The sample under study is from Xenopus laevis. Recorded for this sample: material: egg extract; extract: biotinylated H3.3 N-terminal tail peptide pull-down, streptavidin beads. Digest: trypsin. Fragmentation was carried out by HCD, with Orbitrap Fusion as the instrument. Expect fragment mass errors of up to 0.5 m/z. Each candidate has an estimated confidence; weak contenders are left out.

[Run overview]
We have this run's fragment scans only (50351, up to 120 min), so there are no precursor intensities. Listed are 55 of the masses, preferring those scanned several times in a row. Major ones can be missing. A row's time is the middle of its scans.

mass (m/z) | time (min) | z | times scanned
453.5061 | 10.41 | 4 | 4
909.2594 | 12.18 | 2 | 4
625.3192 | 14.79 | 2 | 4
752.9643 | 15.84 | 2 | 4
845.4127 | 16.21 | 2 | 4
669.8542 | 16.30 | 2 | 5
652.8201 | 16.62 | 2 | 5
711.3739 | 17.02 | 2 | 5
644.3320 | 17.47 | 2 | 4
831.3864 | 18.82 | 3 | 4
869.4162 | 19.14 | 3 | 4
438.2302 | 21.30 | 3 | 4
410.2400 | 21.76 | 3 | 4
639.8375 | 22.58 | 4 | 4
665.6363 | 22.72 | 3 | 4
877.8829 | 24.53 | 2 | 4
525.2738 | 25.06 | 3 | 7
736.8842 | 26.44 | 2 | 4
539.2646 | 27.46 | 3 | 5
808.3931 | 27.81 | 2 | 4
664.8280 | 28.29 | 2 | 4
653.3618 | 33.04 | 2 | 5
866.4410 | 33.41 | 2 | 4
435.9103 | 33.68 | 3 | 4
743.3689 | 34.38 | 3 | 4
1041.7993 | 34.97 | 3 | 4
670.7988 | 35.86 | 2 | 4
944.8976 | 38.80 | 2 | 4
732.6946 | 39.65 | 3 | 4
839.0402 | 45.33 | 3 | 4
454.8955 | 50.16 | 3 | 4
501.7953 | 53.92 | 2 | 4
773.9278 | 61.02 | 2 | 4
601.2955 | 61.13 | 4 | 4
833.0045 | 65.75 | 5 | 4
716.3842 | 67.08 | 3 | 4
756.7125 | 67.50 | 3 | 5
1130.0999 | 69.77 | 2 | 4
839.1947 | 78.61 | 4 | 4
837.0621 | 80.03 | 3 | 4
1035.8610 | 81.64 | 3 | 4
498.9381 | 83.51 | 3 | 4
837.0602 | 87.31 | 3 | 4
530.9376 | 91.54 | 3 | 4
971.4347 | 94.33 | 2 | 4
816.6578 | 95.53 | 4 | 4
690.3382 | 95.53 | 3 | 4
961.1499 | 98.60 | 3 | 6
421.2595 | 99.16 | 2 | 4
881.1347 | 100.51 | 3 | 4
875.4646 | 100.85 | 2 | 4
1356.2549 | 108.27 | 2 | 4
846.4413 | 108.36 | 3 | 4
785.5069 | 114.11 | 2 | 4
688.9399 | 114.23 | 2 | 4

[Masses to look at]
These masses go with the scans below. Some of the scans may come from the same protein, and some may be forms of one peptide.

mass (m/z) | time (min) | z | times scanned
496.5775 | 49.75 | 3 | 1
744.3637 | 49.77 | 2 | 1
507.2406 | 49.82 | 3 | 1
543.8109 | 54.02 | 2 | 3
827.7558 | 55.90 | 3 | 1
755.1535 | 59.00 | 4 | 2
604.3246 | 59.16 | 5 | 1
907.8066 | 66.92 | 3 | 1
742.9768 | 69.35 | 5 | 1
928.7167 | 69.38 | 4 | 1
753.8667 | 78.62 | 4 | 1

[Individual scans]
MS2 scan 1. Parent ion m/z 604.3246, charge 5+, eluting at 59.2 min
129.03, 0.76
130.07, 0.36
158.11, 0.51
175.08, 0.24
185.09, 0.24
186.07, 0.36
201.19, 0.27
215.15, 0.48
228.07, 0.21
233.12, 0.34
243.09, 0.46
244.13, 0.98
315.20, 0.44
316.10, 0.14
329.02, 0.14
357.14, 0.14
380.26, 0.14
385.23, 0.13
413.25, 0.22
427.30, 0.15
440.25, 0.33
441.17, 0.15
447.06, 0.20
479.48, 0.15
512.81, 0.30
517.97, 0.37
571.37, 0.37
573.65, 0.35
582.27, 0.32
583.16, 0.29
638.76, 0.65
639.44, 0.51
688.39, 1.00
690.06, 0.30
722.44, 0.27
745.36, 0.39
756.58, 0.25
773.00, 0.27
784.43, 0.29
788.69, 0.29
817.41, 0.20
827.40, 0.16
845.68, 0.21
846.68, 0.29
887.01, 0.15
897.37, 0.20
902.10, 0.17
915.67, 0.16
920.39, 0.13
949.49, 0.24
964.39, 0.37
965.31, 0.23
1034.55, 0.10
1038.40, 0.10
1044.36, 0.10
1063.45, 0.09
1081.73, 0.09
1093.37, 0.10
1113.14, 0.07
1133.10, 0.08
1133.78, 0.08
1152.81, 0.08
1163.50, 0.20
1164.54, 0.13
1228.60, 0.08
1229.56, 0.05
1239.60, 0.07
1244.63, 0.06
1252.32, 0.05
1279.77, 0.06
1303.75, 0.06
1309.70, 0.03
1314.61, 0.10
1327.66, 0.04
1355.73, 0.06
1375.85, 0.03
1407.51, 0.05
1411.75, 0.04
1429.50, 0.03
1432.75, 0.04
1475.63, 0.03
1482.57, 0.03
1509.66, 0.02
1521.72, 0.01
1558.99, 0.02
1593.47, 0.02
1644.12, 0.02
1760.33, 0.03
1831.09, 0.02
Possible sequences:
* NAESNAEVKGLDVDSLVIEHIQVNKAPK [confident, 99%]
Peak annotations: y1-H2O (129.03), a2 (158.11), b2 (186.07), y2 (244.13), y3 (315.20), y9++ (517.97), y10++ (582.27), y11++ (638.76), y12++ (688.39), b21+++ or y13++ (745.36), b15-H2O++ (756.58), y7 (784.43), y14++ (788.69), y25+++ or b25+++ (902.10), y9 (1034.55), y19++ (1038.40), y10 (1163.50), y10 isotope (1164.54), b12 (1228.60), b12 isotope (1229.56), b13-H2O (1309.70), b13 (1327.66), y12 (1375.85)

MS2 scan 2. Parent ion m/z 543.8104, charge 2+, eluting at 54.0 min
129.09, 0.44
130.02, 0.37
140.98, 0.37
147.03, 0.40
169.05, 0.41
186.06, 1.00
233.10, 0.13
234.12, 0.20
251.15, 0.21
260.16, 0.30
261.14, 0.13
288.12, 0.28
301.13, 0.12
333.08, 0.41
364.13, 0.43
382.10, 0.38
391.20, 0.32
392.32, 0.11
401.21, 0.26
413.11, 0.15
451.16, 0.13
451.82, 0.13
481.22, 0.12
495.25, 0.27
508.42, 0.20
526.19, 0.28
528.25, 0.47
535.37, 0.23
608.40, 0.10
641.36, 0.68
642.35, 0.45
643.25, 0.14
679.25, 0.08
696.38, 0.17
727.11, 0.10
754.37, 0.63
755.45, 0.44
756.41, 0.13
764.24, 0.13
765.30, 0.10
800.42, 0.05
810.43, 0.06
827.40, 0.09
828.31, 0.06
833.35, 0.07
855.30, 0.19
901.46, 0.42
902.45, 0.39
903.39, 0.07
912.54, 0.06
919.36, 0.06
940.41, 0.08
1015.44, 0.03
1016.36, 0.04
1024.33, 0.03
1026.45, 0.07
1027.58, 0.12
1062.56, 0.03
Possible sequences:
* ANFLLHMLK [confident, 99%]
Peak annotations: y1-H2O (129.09), y1 (147.03), b2-NH3 (169.05), b2 (186.06), y2 (260.16), b3 (333.08), y3 (391.20), y3 isotope (392.32), y7++ (451.16), y8++ (508.42), y4 (528.25), y5 (641.36), b6-NH3 (679.25), b6 (696.38), y6 (754.37), b7-NH3 (810.43), b7 (827.40), b7 isotope (828.31), y7 (901.46), a8 (912.54), b8 (940.41), y8 (1015.44)

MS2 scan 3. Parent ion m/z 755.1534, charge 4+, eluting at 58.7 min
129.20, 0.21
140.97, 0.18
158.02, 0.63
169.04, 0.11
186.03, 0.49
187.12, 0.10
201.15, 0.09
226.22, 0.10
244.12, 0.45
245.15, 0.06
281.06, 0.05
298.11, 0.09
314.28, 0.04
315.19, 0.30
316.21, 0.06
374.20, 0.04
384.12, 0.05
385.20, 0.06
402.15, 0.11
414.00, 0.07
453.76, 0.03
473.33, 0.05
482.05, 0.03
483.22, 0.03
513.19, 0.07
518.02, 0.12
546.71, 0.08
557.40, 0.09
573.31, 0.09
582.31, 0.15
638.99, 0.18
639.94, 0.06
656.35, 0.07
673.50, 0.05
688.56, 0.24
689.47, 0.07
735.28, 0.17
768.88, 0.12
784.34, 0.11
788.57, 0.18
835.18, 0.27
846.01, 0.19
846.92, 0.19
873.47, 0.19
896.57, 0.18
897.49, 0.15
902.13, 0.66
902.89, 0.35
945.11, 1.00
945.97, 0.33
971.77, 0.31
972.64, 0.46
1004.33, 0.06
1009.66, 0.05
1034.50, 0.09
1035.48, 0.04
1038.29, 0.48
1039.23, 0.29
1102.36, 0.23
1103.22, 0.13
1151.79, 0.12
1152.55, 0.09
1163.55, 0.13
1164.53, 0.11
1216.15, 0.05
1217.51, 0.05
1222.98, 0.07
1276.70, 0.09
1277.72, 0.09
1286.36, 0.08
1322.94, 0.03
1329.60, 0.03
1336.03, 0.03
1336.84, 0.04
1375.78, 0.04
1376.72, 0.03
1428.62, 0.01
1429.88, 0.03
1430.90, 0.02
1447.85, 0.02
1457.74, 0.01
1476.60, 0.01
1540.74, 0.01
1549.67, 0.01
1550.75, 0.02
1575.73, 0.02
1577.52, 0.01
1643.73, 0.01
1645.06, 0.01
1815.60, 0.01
The same neutral mass as scan 1, at another charge and at about the same time. Shared peaks include scan 1's y9++, y10, y10++, y11++, y12, y12++, y14++ and y19++.
Possible sequences:
* NAESNAEVKGLDVDSLVIEHIQVNKAPK [confident, 99%]
Peak annotations: y1-H2O (129.20), a2 (158.02), b2-NH3 (169.04), b2 (186.03), y2-H2O (226.22), y2 (244.12), b3-NH3 or y3-NH3 (298.11), y3 (315.19), a4 (374.20), b4-H2O (384.12), b4-NH3 (385.20), b4 (402.15), y9++ (518.02), y5 (557.40), y10++ (582.31), y11++ (638.99), y6 (656.35), y18+++ (673.50), y12++ (688.56), y20+++ (735.28), y7 (784.34), y14++ (788.57), y23+++ (835.18), y15++ (846.01), y25+++ or b25+++ (902.13), y26+++ (945.11), y18++ (1009.66), y9 (1034.50), y9 isotope (1035.48), y19++ (1038.29), y20++ (1102.36), y21++ (1151.79), y10 (1163.55), y10 isotope (1164.53), y22++ (1216.15), y11 (1276.70), y11 isotope (1277.72), y12 (1375.78), y12 isotope (1376.72)

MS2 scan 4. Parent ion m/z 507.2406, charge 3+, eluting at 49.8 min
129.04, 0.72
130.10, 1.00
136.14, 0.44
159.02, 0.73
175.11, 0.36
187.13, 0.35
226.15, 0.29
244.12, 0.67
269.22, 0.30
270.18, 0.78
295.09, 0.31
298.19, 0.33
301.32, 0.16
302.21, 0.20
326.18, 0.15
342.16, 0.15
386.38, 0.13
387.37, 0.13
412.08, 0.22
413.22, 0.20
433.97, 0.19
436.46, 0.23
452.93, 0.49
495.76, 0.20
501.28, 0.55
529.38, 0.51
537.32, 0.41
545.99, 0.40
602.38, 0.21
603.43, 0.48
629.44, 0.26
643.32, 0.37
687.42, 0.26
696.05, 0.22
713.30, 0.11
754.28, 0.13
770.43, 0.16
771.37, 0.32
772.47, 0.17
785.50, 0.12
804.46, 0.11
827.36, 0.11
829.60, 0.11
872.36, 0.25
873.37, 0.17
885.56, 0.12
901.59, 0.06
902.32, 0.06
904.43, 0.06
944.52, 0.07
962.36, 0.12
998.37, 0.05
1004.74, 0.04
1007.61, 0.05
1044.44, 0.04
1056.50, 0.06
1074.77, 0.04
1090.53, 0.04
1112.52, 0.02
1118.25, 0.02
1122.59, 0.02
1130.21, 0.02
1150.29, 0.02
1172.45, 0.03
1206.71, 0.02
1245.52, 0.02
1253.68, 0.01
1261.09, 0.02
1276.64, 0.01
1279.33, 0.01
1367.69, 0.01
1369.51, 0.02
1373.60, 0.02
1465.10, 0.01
Possible sequences:
* QWDW(+31.99)TQGRWPK [probable, 85%]
Peak annotations: y1-H2O (129.04), immonium W (159.02), y2-H2O (226.15), y2 (244.12), y6++ (386.38), b3-H2O or y3-H2O (412.08), y7++ (436.46), prec-H2O+++ (501.28), y8++ or b8++ (545.99), y9++ (603.43), y5 (643.32), b10++ or y10-H2O++ (687.42), y10++ (696.05), y6-NH3 (754.28), y6 (771.37), y6 isotope (772.47), y7 (872.36), y7 isotope (873.37), b9 (1276.64), b10 (1373.60)

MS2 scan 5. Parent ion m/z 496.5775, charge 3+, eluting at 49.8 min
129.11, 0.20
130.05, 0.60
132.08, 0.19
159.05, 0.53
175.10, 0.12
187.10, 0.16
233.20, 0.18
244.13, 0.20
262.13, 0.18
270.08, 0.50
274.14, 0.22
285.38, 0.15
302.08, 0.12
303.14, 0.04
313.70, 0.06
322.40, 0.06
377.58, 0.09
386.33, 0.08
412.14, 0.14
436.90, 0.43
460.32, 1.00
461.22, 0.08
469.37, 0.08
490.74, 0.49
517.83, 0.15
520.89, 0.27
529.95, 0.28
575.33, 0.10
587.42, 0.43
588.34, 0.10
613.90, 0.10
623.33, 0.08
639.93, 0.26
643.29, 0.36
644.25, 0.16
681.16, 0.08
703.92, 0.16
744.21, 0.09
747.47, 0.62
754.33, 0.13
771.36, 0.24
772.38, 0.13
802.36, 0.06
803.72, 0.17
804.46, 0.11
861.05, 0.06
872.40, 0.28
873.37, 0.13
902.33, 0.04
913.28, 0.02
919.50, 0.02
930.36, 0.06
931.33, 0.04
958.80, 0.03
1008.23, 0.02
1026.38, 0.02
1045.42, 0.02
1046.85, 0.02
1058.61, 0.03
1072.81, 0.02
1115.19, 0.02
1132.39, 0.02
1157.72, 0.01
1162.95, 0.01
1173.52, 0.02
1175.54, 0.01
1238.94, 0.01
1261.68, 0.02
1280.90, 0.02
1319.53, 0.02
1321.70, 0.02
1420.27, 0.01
Compared with scan 4, this peptide measures about 31.99 Da lighter. Recurring here: scan 4's y2, y5, y6, y6++, y7 and y7++. Moved by the same mass, divided by the ion's charge: scan 4's y9++ to 587.42.
Possible sequences:
* QWDWTQGRWPK [confident, 99%]
Peak annotations: y1-H2O (129.11), y1-NH3 (130.05), immonium W (159.05), y2 (244.13), y5++ (322.40), y6++ (386.33), b3-H2O or y3-H2O (412.14), y7++ (436.90), prec-H2O+++ (490.74), b8-H2O++ or y8-H2O++ (520.89), y8++ or b8++ (529.95), y9++ (587.42), b9-H2O++ (613.90), y5 (643.29), y5 isotope (644.25), y6-NH3 (754.33), y6 (771.36), y6 isotope (772.38), y7 (872.40), y7 isotope (873.37), b7 (902.33), y9 (1173.52)

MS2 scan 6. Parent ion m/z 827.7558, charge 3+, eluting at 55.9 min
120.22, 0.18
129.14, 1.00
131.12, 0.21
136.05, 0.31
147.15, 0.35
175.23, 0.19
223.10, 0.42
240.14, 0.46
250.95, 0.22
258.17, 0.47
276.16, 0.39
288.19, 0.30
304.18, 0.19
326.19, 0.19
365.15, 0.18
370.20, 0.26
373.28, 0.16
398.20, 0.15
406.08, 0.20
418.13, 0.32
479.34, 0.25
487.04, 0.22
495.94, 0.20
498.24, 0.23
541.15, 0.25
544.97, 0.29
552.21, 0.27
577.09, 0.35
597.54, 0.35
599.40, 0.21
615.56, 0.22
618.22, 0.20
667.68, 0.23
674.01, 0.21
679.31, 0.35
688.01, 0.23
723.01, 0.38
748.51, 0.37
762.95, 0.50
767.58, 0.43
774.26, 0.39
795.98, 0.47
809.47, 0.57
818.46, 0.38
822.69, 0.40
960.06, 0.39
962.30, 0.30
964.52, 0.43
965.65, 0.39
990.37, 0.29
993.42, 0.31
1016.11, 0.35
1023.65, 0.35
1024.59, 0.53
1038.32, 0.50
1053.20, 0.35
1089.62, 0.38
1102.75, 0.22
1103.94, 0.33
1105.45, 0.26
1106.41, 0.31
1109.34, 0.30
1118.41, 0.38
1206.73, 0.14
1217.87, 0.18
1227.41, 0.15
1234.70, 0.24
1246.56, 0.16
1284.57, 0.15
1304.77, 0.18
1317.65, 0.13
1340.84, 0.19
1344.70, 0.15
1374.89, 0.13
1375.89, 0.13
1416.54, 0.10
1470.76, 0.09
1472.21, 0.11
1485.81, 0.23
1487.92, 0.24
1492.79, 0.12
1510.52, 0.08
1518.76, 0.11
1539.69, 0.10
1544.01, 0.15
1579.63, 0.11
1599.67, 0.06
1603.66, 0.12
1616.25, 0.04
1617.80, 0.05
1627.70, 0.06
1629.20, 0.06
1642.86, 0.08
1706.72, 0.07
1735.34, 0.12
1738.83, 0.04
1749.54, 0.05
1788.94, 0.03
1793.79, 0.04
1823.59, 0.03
Possible sequences:
* ASFEKEITSLQQQLQSKEEEK as its M+1 isotope [confident, 99%]
Peak annotations: immonium F (120.22), y1-H2O (129.14), a2 (131.12), y1 (147.15), y2 (276.16), b3-H2O (288.19), y8++ (495.94), b10-H2O++ (544.97), b11++ (618.22), y11++ (688.01), y8 (990.37), b9 (993.42), y17++ (1023.65), b18++ (1038.32), b10 (1106.41), y9 (1118.41), b11 (1234.70), y10 (1246.56), b12-H2O (1344.70), y11 (1374.89), y11 isotope (1375.89), y12-NH3 (1470.76), y12 (1487.92), b14 (1603.66), y15 (1788.94)

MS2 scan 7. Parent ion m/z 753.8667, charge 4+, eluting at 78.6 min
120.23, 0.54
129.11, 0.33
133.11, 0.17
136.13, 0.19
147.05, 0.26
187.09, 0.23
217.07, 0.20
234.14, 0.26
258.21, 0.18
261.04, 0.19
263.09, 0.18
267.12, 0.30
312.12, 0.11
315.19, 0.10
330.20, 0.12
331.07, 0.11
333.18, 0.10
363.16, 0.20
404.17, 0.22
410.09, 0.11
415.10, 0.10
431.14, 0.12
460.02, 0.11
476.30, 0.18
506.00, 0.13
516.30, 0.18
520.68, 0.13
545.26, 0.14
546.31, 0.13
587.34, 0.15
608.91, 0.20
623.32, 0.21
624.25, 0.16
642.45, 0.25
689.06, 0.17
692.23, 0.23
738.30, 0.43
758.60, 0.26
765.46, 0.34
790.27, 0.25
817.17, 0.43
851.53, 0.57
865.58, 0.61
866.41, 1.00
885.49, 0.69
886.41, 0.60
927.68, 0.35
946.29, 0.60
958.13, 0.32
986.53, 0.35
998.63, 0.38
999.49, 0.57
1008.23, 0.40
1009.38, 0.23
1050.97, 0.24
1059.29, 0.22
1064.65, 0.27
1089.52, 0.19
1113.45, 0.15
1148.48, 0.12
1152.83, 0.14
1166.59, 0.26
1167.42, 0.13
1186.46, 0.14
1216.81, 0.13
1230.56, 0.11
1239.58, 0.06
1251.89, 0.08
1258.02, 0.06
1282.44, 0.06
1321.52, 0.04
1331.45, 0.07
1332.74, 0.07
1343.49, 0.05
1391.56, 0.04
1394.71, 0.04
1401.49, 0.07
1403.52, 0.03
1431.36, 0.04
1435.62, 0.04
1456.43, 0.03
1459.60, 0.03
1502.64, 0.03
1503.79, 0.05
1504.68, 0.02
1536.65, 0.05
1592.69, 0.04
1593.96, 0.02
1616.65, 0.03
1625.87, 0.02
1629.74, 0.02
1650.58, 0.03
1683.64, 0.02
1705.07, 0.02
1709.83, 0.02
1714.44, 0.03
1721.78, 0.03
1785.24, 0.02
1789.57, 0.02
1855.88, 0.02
Possible sequences:
* TRAEEDDELTSARPSAPSTLFDFLESK [confident, 99%]
Peak annotations: immonium F (120.23), y1-H2O (129.11), y1 (147.05), y2-NH3 (217.07), y2 (234.14), b2 (258.21), b3-NH3 or y5++ (312.12), y3 (363.16), y4 (476.30), b5 (587.34), y5 (623.32), y11++ (642.45), y6 (738.30), b7 (817.17), b16++ (865.58), y7 (885.49), b8 (946.29), y8 (998.63), b19++ (1008.23), b9 (1059.29), b20++ (1064.65), y20-H2O++ (1089.52), y10 (1186.46), b11-NH3 (1230.56)

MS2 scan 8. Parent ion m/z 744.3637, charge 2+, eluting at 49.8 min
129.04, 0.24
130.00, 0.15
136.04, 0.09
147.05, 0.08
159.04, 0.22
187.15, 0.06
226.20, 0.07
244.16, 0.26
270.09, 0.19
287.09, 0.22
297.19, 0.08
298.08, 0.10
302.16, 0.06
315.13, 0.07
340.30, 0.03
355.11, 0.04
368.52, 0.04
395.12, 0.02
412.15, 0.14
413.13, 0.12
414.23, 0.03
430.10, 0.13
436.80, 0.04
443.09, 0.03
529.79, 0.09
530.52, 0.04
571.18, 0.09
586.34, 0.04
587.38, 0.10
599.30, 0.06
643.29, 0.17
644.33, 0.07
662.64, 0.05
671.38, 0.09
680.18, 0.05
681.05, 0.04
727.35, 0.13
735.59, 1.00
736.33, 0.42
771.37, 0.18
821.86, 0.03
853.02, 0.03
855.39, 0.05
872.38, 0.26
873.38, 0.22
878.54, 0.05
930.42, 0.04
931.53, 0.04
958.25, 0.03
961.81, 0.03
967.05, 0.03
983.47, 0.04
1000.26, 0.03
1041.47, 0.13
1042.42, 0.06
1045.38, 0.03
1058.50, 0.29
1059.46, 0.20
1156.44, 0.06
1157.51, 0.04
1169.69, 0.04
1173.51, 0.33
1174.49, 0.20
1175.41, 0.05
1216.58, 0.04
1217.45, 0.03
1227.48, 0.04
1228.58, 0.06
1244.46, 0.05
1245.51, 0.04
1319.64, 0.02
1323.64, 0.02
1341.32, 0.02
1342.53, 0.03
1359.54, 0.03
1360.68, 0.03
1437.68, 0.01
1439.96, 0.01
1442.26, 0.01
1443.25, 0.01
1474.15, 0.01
Same neutral mass as scan 5, at another charge and at about the same time. Recurring here: scan 5's y2, y5, y6, y7, y7++, y9 and y9++.
Possible sequences:
* QWDWTQGRWPK [confident, 99%]
Peak annotations: y1-H2O (129.04), y1 (147.05), immonium W (159.04), y2 (244.16), a2 (287.09), b2-H2O (297.19), b2-NH3 (298.08), b2 (315.13), b3-H2O or y3-H2O (412.15), b3 or y3 (430.10), y7++ (436.80), y8++ or b8++ (529.79), y4 (586.34), y9++ (587.38), b4-NH3 (599.30), y5 (643.29), y5 isotope (644.33), b10++ or y10-H2O++ (671.38), y10++ (680.18), prec-H2O++ (735.59), prec-NH3++ (736.33), y6 (771.37), y7-NH3 (855.39), y7 (872.38), y8-NH3 or b8-NH3 (1041.47), y8 (1058.50), y8 isotope (1059.46), y9-NH3 (1156.44), y9-NH3 isotope (1157.51), y9 (1173.51), y9 isotope (1174.49), a9 (1216.58), b9-NH3 (1227.48), b9 (1244.46), b9 isotope (1245.51), y10-NH3 (1342.53), y10 (1359.54)

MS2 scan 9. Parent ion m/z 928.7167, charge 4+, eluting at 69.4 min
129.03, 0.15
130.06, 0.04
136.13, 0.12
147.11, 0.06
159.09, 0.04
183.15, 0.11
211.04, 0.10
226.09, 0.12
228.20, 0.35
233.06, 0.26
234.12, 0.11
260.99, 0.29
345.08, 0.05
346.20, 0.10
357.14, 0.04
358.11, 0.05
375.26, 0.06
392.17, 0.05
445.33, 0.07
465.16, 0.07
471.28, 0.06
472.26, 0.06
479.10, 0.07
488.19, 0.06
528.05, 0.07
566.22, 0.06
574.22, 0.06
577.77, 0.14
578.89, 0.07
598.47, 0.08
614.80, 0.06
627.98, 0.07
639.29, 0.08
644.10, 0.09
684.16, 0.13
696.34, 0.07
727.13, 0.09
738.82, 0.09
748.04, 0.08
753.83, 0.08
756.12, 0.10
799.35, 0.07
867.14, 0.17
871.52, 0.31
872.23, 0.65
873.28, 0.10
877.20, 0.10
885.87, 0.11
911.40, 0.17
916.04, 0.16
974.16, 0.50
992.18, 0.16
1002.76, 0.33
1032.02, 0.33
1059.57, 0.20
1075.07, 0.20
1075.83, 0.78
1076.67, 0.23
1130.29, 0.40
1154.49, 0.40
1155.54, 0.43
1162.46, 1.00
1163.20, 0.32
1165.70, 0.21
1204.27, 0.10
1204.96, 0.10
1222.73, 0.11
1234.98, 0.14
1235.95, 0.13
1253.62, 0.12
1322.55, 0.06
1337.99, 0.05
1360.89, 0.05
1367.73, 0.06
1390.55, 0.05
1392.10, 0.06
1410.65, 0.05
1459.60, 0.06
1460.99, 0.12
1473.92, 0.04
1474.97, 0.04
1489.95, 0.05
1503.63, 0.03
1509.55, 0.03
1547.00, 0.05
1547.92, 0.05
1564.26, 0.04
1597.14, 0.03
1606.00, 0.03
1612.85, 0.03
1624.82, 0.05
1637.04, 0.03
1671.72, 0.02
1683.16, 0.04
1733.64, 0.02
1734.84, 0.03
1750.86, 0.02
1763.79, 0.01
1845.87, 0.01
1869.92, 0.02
Possible sequences:
* INPYMSSPCHIEMILTEKEQ(+0.98)IVPKPEEEVAQK [likely, 65%]
* INPYMSSPCHIEMILTEKEQIVPKPEEEVAQK as its M+1 isotope [unlikely, 20%]
The 1 Da shift has two readings: isotope or deamidation.
Peak annotations, taking the likeliest candidate: y1-H2O (129.03), immonium Y (136.13), y1 (147.11), b2-NH3 (211.04), b2 (228.20), y3 (346.20), y4 (445.33), y8++ (465.16), b4-NH3 (471.28), b4 (488.19), y5 (574.22), y10++ (577.77), y12++ (684.16), b8-H2O (872.23), b8-H2O isotope (873.28), y15++ (877.20), b23+++ (885.87), y8-H2O (911.40), b16++ (916.04), y25+++ (974.16), y17++ (992.18), y26+++ (1002.76), y27+++ (1032.02), y28+++ (1075.83), b10 (1130.29), y10 (1154.49), y30+++ (1162.46), y21++ (1234.98), y11 (1253.62), b24++ (1392.10), y28++ (1612.85), y14 (1624.82), y15-H2O (1734.84)

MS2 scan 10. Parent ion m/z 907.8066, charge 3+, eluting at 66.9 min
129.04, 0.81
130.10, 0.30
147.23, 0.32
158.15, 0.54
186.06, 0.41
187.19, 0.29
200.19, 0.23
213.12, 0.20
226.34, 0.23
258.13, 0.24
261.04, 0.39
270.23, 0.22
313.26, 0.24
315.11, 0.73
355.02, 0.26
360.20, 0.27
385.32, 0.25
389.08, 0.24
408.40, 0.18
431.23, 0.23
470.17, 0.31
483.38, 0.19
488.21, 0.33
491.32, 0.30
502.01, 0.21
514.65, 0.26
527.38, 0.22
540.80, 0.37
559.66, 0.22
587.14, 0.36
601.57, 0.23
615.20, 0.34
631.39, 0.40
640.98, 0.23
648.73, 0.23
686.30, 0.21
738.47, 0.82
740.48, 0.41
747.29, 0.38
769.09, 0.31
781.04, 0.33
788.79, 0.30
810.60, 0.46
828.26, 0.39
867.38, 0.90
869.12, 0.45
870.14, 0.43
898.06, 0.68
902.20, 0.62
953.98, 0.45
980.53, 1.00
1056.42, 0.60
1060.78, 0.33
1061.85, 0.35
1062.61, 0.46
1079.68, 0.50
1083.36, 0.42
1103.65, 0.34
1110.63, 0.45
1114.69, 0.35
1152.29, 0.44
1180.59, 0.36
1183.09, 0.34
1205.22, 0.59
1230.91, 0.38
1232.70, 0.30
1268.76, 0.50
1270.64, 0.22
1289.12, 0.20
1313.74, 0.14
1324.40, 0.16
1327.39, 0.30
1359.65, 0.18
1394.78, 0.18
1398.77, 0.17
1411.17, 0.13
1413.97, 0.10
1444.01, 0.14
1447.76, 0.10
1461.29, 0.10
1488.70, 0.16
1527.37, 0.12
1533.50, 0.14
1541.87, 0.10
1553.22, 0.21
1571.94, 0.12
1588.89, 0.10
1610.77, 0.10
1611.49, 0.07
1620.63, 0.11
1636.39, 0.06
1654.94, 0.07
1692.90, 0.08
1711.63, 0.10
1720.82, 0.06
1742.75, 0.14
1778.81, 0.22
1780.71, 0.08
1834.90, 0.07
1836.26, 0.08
Compared with scan 3, the neutral mass is about 296.19 Da lighter. Shared peaks include scan 3's b2. Shifted by that mass: that scan's y5 to 261.04 (y2 here), y6 to 360.20 (y3 here), y7 to 488.21 (y4 here), y9 to 738.47 (y6 here), y10 to 867.38 (y7 here).
Possible sequences:
* NAESNAEVKGLDVDSLVIEHIQVNK [confident, 99%]
Peak annotations: y1-H2O (129.04), y1 (147.23), a2 (158.15), b2 (186.06), y2 (261.04), b3 (315.11), y3 (360.20), b8++ (408.40), y4-H2O (470.17), y4 (488.21), b6 (587.14), y5 (601.57), b12++ (615.20), y6 (738.47), y13++ (747.29), y7 (867.38), prec-H2O+++ (902.20), y17++ (953.98), y8 (980.53), b20++ (1060.78), y9 (1079.68), y20++ (1103.65), b23++ (1230.91), y23++ (1268.76), y12 (1394.78), y16 (1778.81)

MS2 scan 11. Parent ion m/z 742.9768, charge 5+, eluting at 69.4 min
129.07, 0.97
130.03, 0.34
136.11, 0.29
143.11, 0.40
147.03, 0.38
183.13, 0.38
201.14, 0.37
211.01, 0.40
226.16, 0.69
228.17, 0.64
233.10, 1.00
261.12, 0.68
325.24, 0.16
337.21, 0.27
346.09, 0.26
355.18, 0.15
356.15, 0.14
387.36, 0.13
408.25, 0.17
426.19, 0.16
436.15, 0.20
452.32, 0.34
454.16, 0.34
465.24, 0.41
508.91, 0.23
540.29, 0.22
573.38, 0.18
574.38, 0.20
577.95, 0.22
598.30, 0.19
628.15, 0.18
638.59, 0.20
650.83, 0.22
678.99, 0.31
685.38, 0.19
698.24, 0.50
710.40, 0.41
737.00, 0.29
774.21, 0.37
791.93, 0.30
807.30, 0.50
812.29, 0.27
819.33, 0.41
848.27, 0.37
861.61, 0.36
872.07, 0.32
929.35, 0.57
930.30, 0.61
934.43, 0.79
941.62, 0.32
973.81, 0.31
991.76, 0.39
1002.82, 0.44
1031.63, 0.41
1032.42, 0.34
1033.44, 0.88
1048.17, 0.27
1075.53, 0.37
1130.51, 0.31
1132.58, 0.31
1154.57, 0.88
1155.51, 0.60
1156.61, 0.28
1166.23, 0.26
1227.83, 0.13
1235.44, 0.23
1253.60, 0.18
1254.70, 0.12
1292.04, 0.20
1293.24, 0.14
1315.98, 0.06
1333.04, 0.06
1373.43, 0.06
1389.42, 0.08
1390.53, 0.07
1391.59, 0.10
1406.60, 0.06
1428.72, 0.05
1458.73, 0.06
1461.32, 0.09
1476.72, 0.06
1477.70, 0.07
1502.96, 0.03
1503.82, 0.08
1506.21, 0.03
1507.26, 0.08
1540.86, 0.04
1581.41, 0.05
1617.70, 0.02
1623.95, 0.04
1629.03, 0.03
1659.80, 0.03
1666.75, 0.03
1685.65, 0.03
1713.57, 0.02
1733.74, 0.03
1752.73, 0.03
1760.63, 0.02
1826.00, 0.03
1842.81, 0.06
Possible sequences:
* INPYMSSPCHIEMILTEKEQIVPKPEEEVAQK [confident, 99%]
Peak annotations: y1-H2O (129.07), immonium Y (136.11), y1 (147.03), b2 (228.17), b3 (325.24), y3 (346.09), y8++ (465.24), y5 (574.38), y10++ (577.95), y6-H2O (685.38), y19+++ (737.00), y14++ (812.29), y8 (929.35), y25+++ (973.81), y17++ (991.76), y26+++ (1002.82), y27+++ (1031.63), y18++ (1048.17), y28+++ (1075.53), b10 (1130.51), y10 (1154.57), y10 isotope (1155.51), y11 (1253.60), y11 isotope (1254.70), b24++ (1391.59), y13-H2O (1476.72), y13-NH3 (1477.70), y14 (1623.95)

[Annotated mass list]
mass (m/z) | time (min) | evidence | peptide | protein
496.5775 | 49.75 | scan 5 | QWDWTQGRWPK | rpl17.L
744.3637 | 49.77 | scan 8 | QWDWTQGRWPK | rpl17.L
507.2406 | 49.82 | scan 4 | QWDW(+31.99)TQGRWPK | rpl17.L
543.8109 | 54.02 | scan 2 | ANFLLHMLK | rpl17.L
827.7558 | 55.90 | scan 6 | ASFEKEITSLQQQLQSKEEEK as its M+1 isotope | cenpe.L
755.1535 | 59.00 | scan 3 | NAESNAEVKGLDVDSLVIEHIQVNKAPK | rpl17.L
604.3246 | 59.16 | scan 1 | NAESNAEVKGLDVDSLVIEHIQVNKAPK | rpl17.L
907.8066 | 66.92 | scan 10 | NAESNAEVKGLDVDSLVIEHIQVNK | rpl17.L
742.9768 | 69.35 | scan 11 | INPYMSSPCHIEMILTEKEQIVPKPEEEVAQK | rpl17.L
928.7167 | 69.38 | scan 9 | INPYMSSPCHIEMILTEKEQ(+0.98)IVPKPEEEVAQK (uncertain) | rpl17.L
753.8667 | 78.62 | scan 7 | TRAEEDDELTSARPSAPSTLFDFLESK | Survival of motor neuron-related-splicing factor 30 (A0A974DJS1)

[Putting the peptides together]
- Scans 1, 2, 3, 4, 5, 8, 9, 10 and 11: 5 peptides of Large ribosomal subunit protein uL22 (rpl17.L, Q7ZY53). These scans cover residues 78-88, 91-127 and 139-170 of its 187 residues.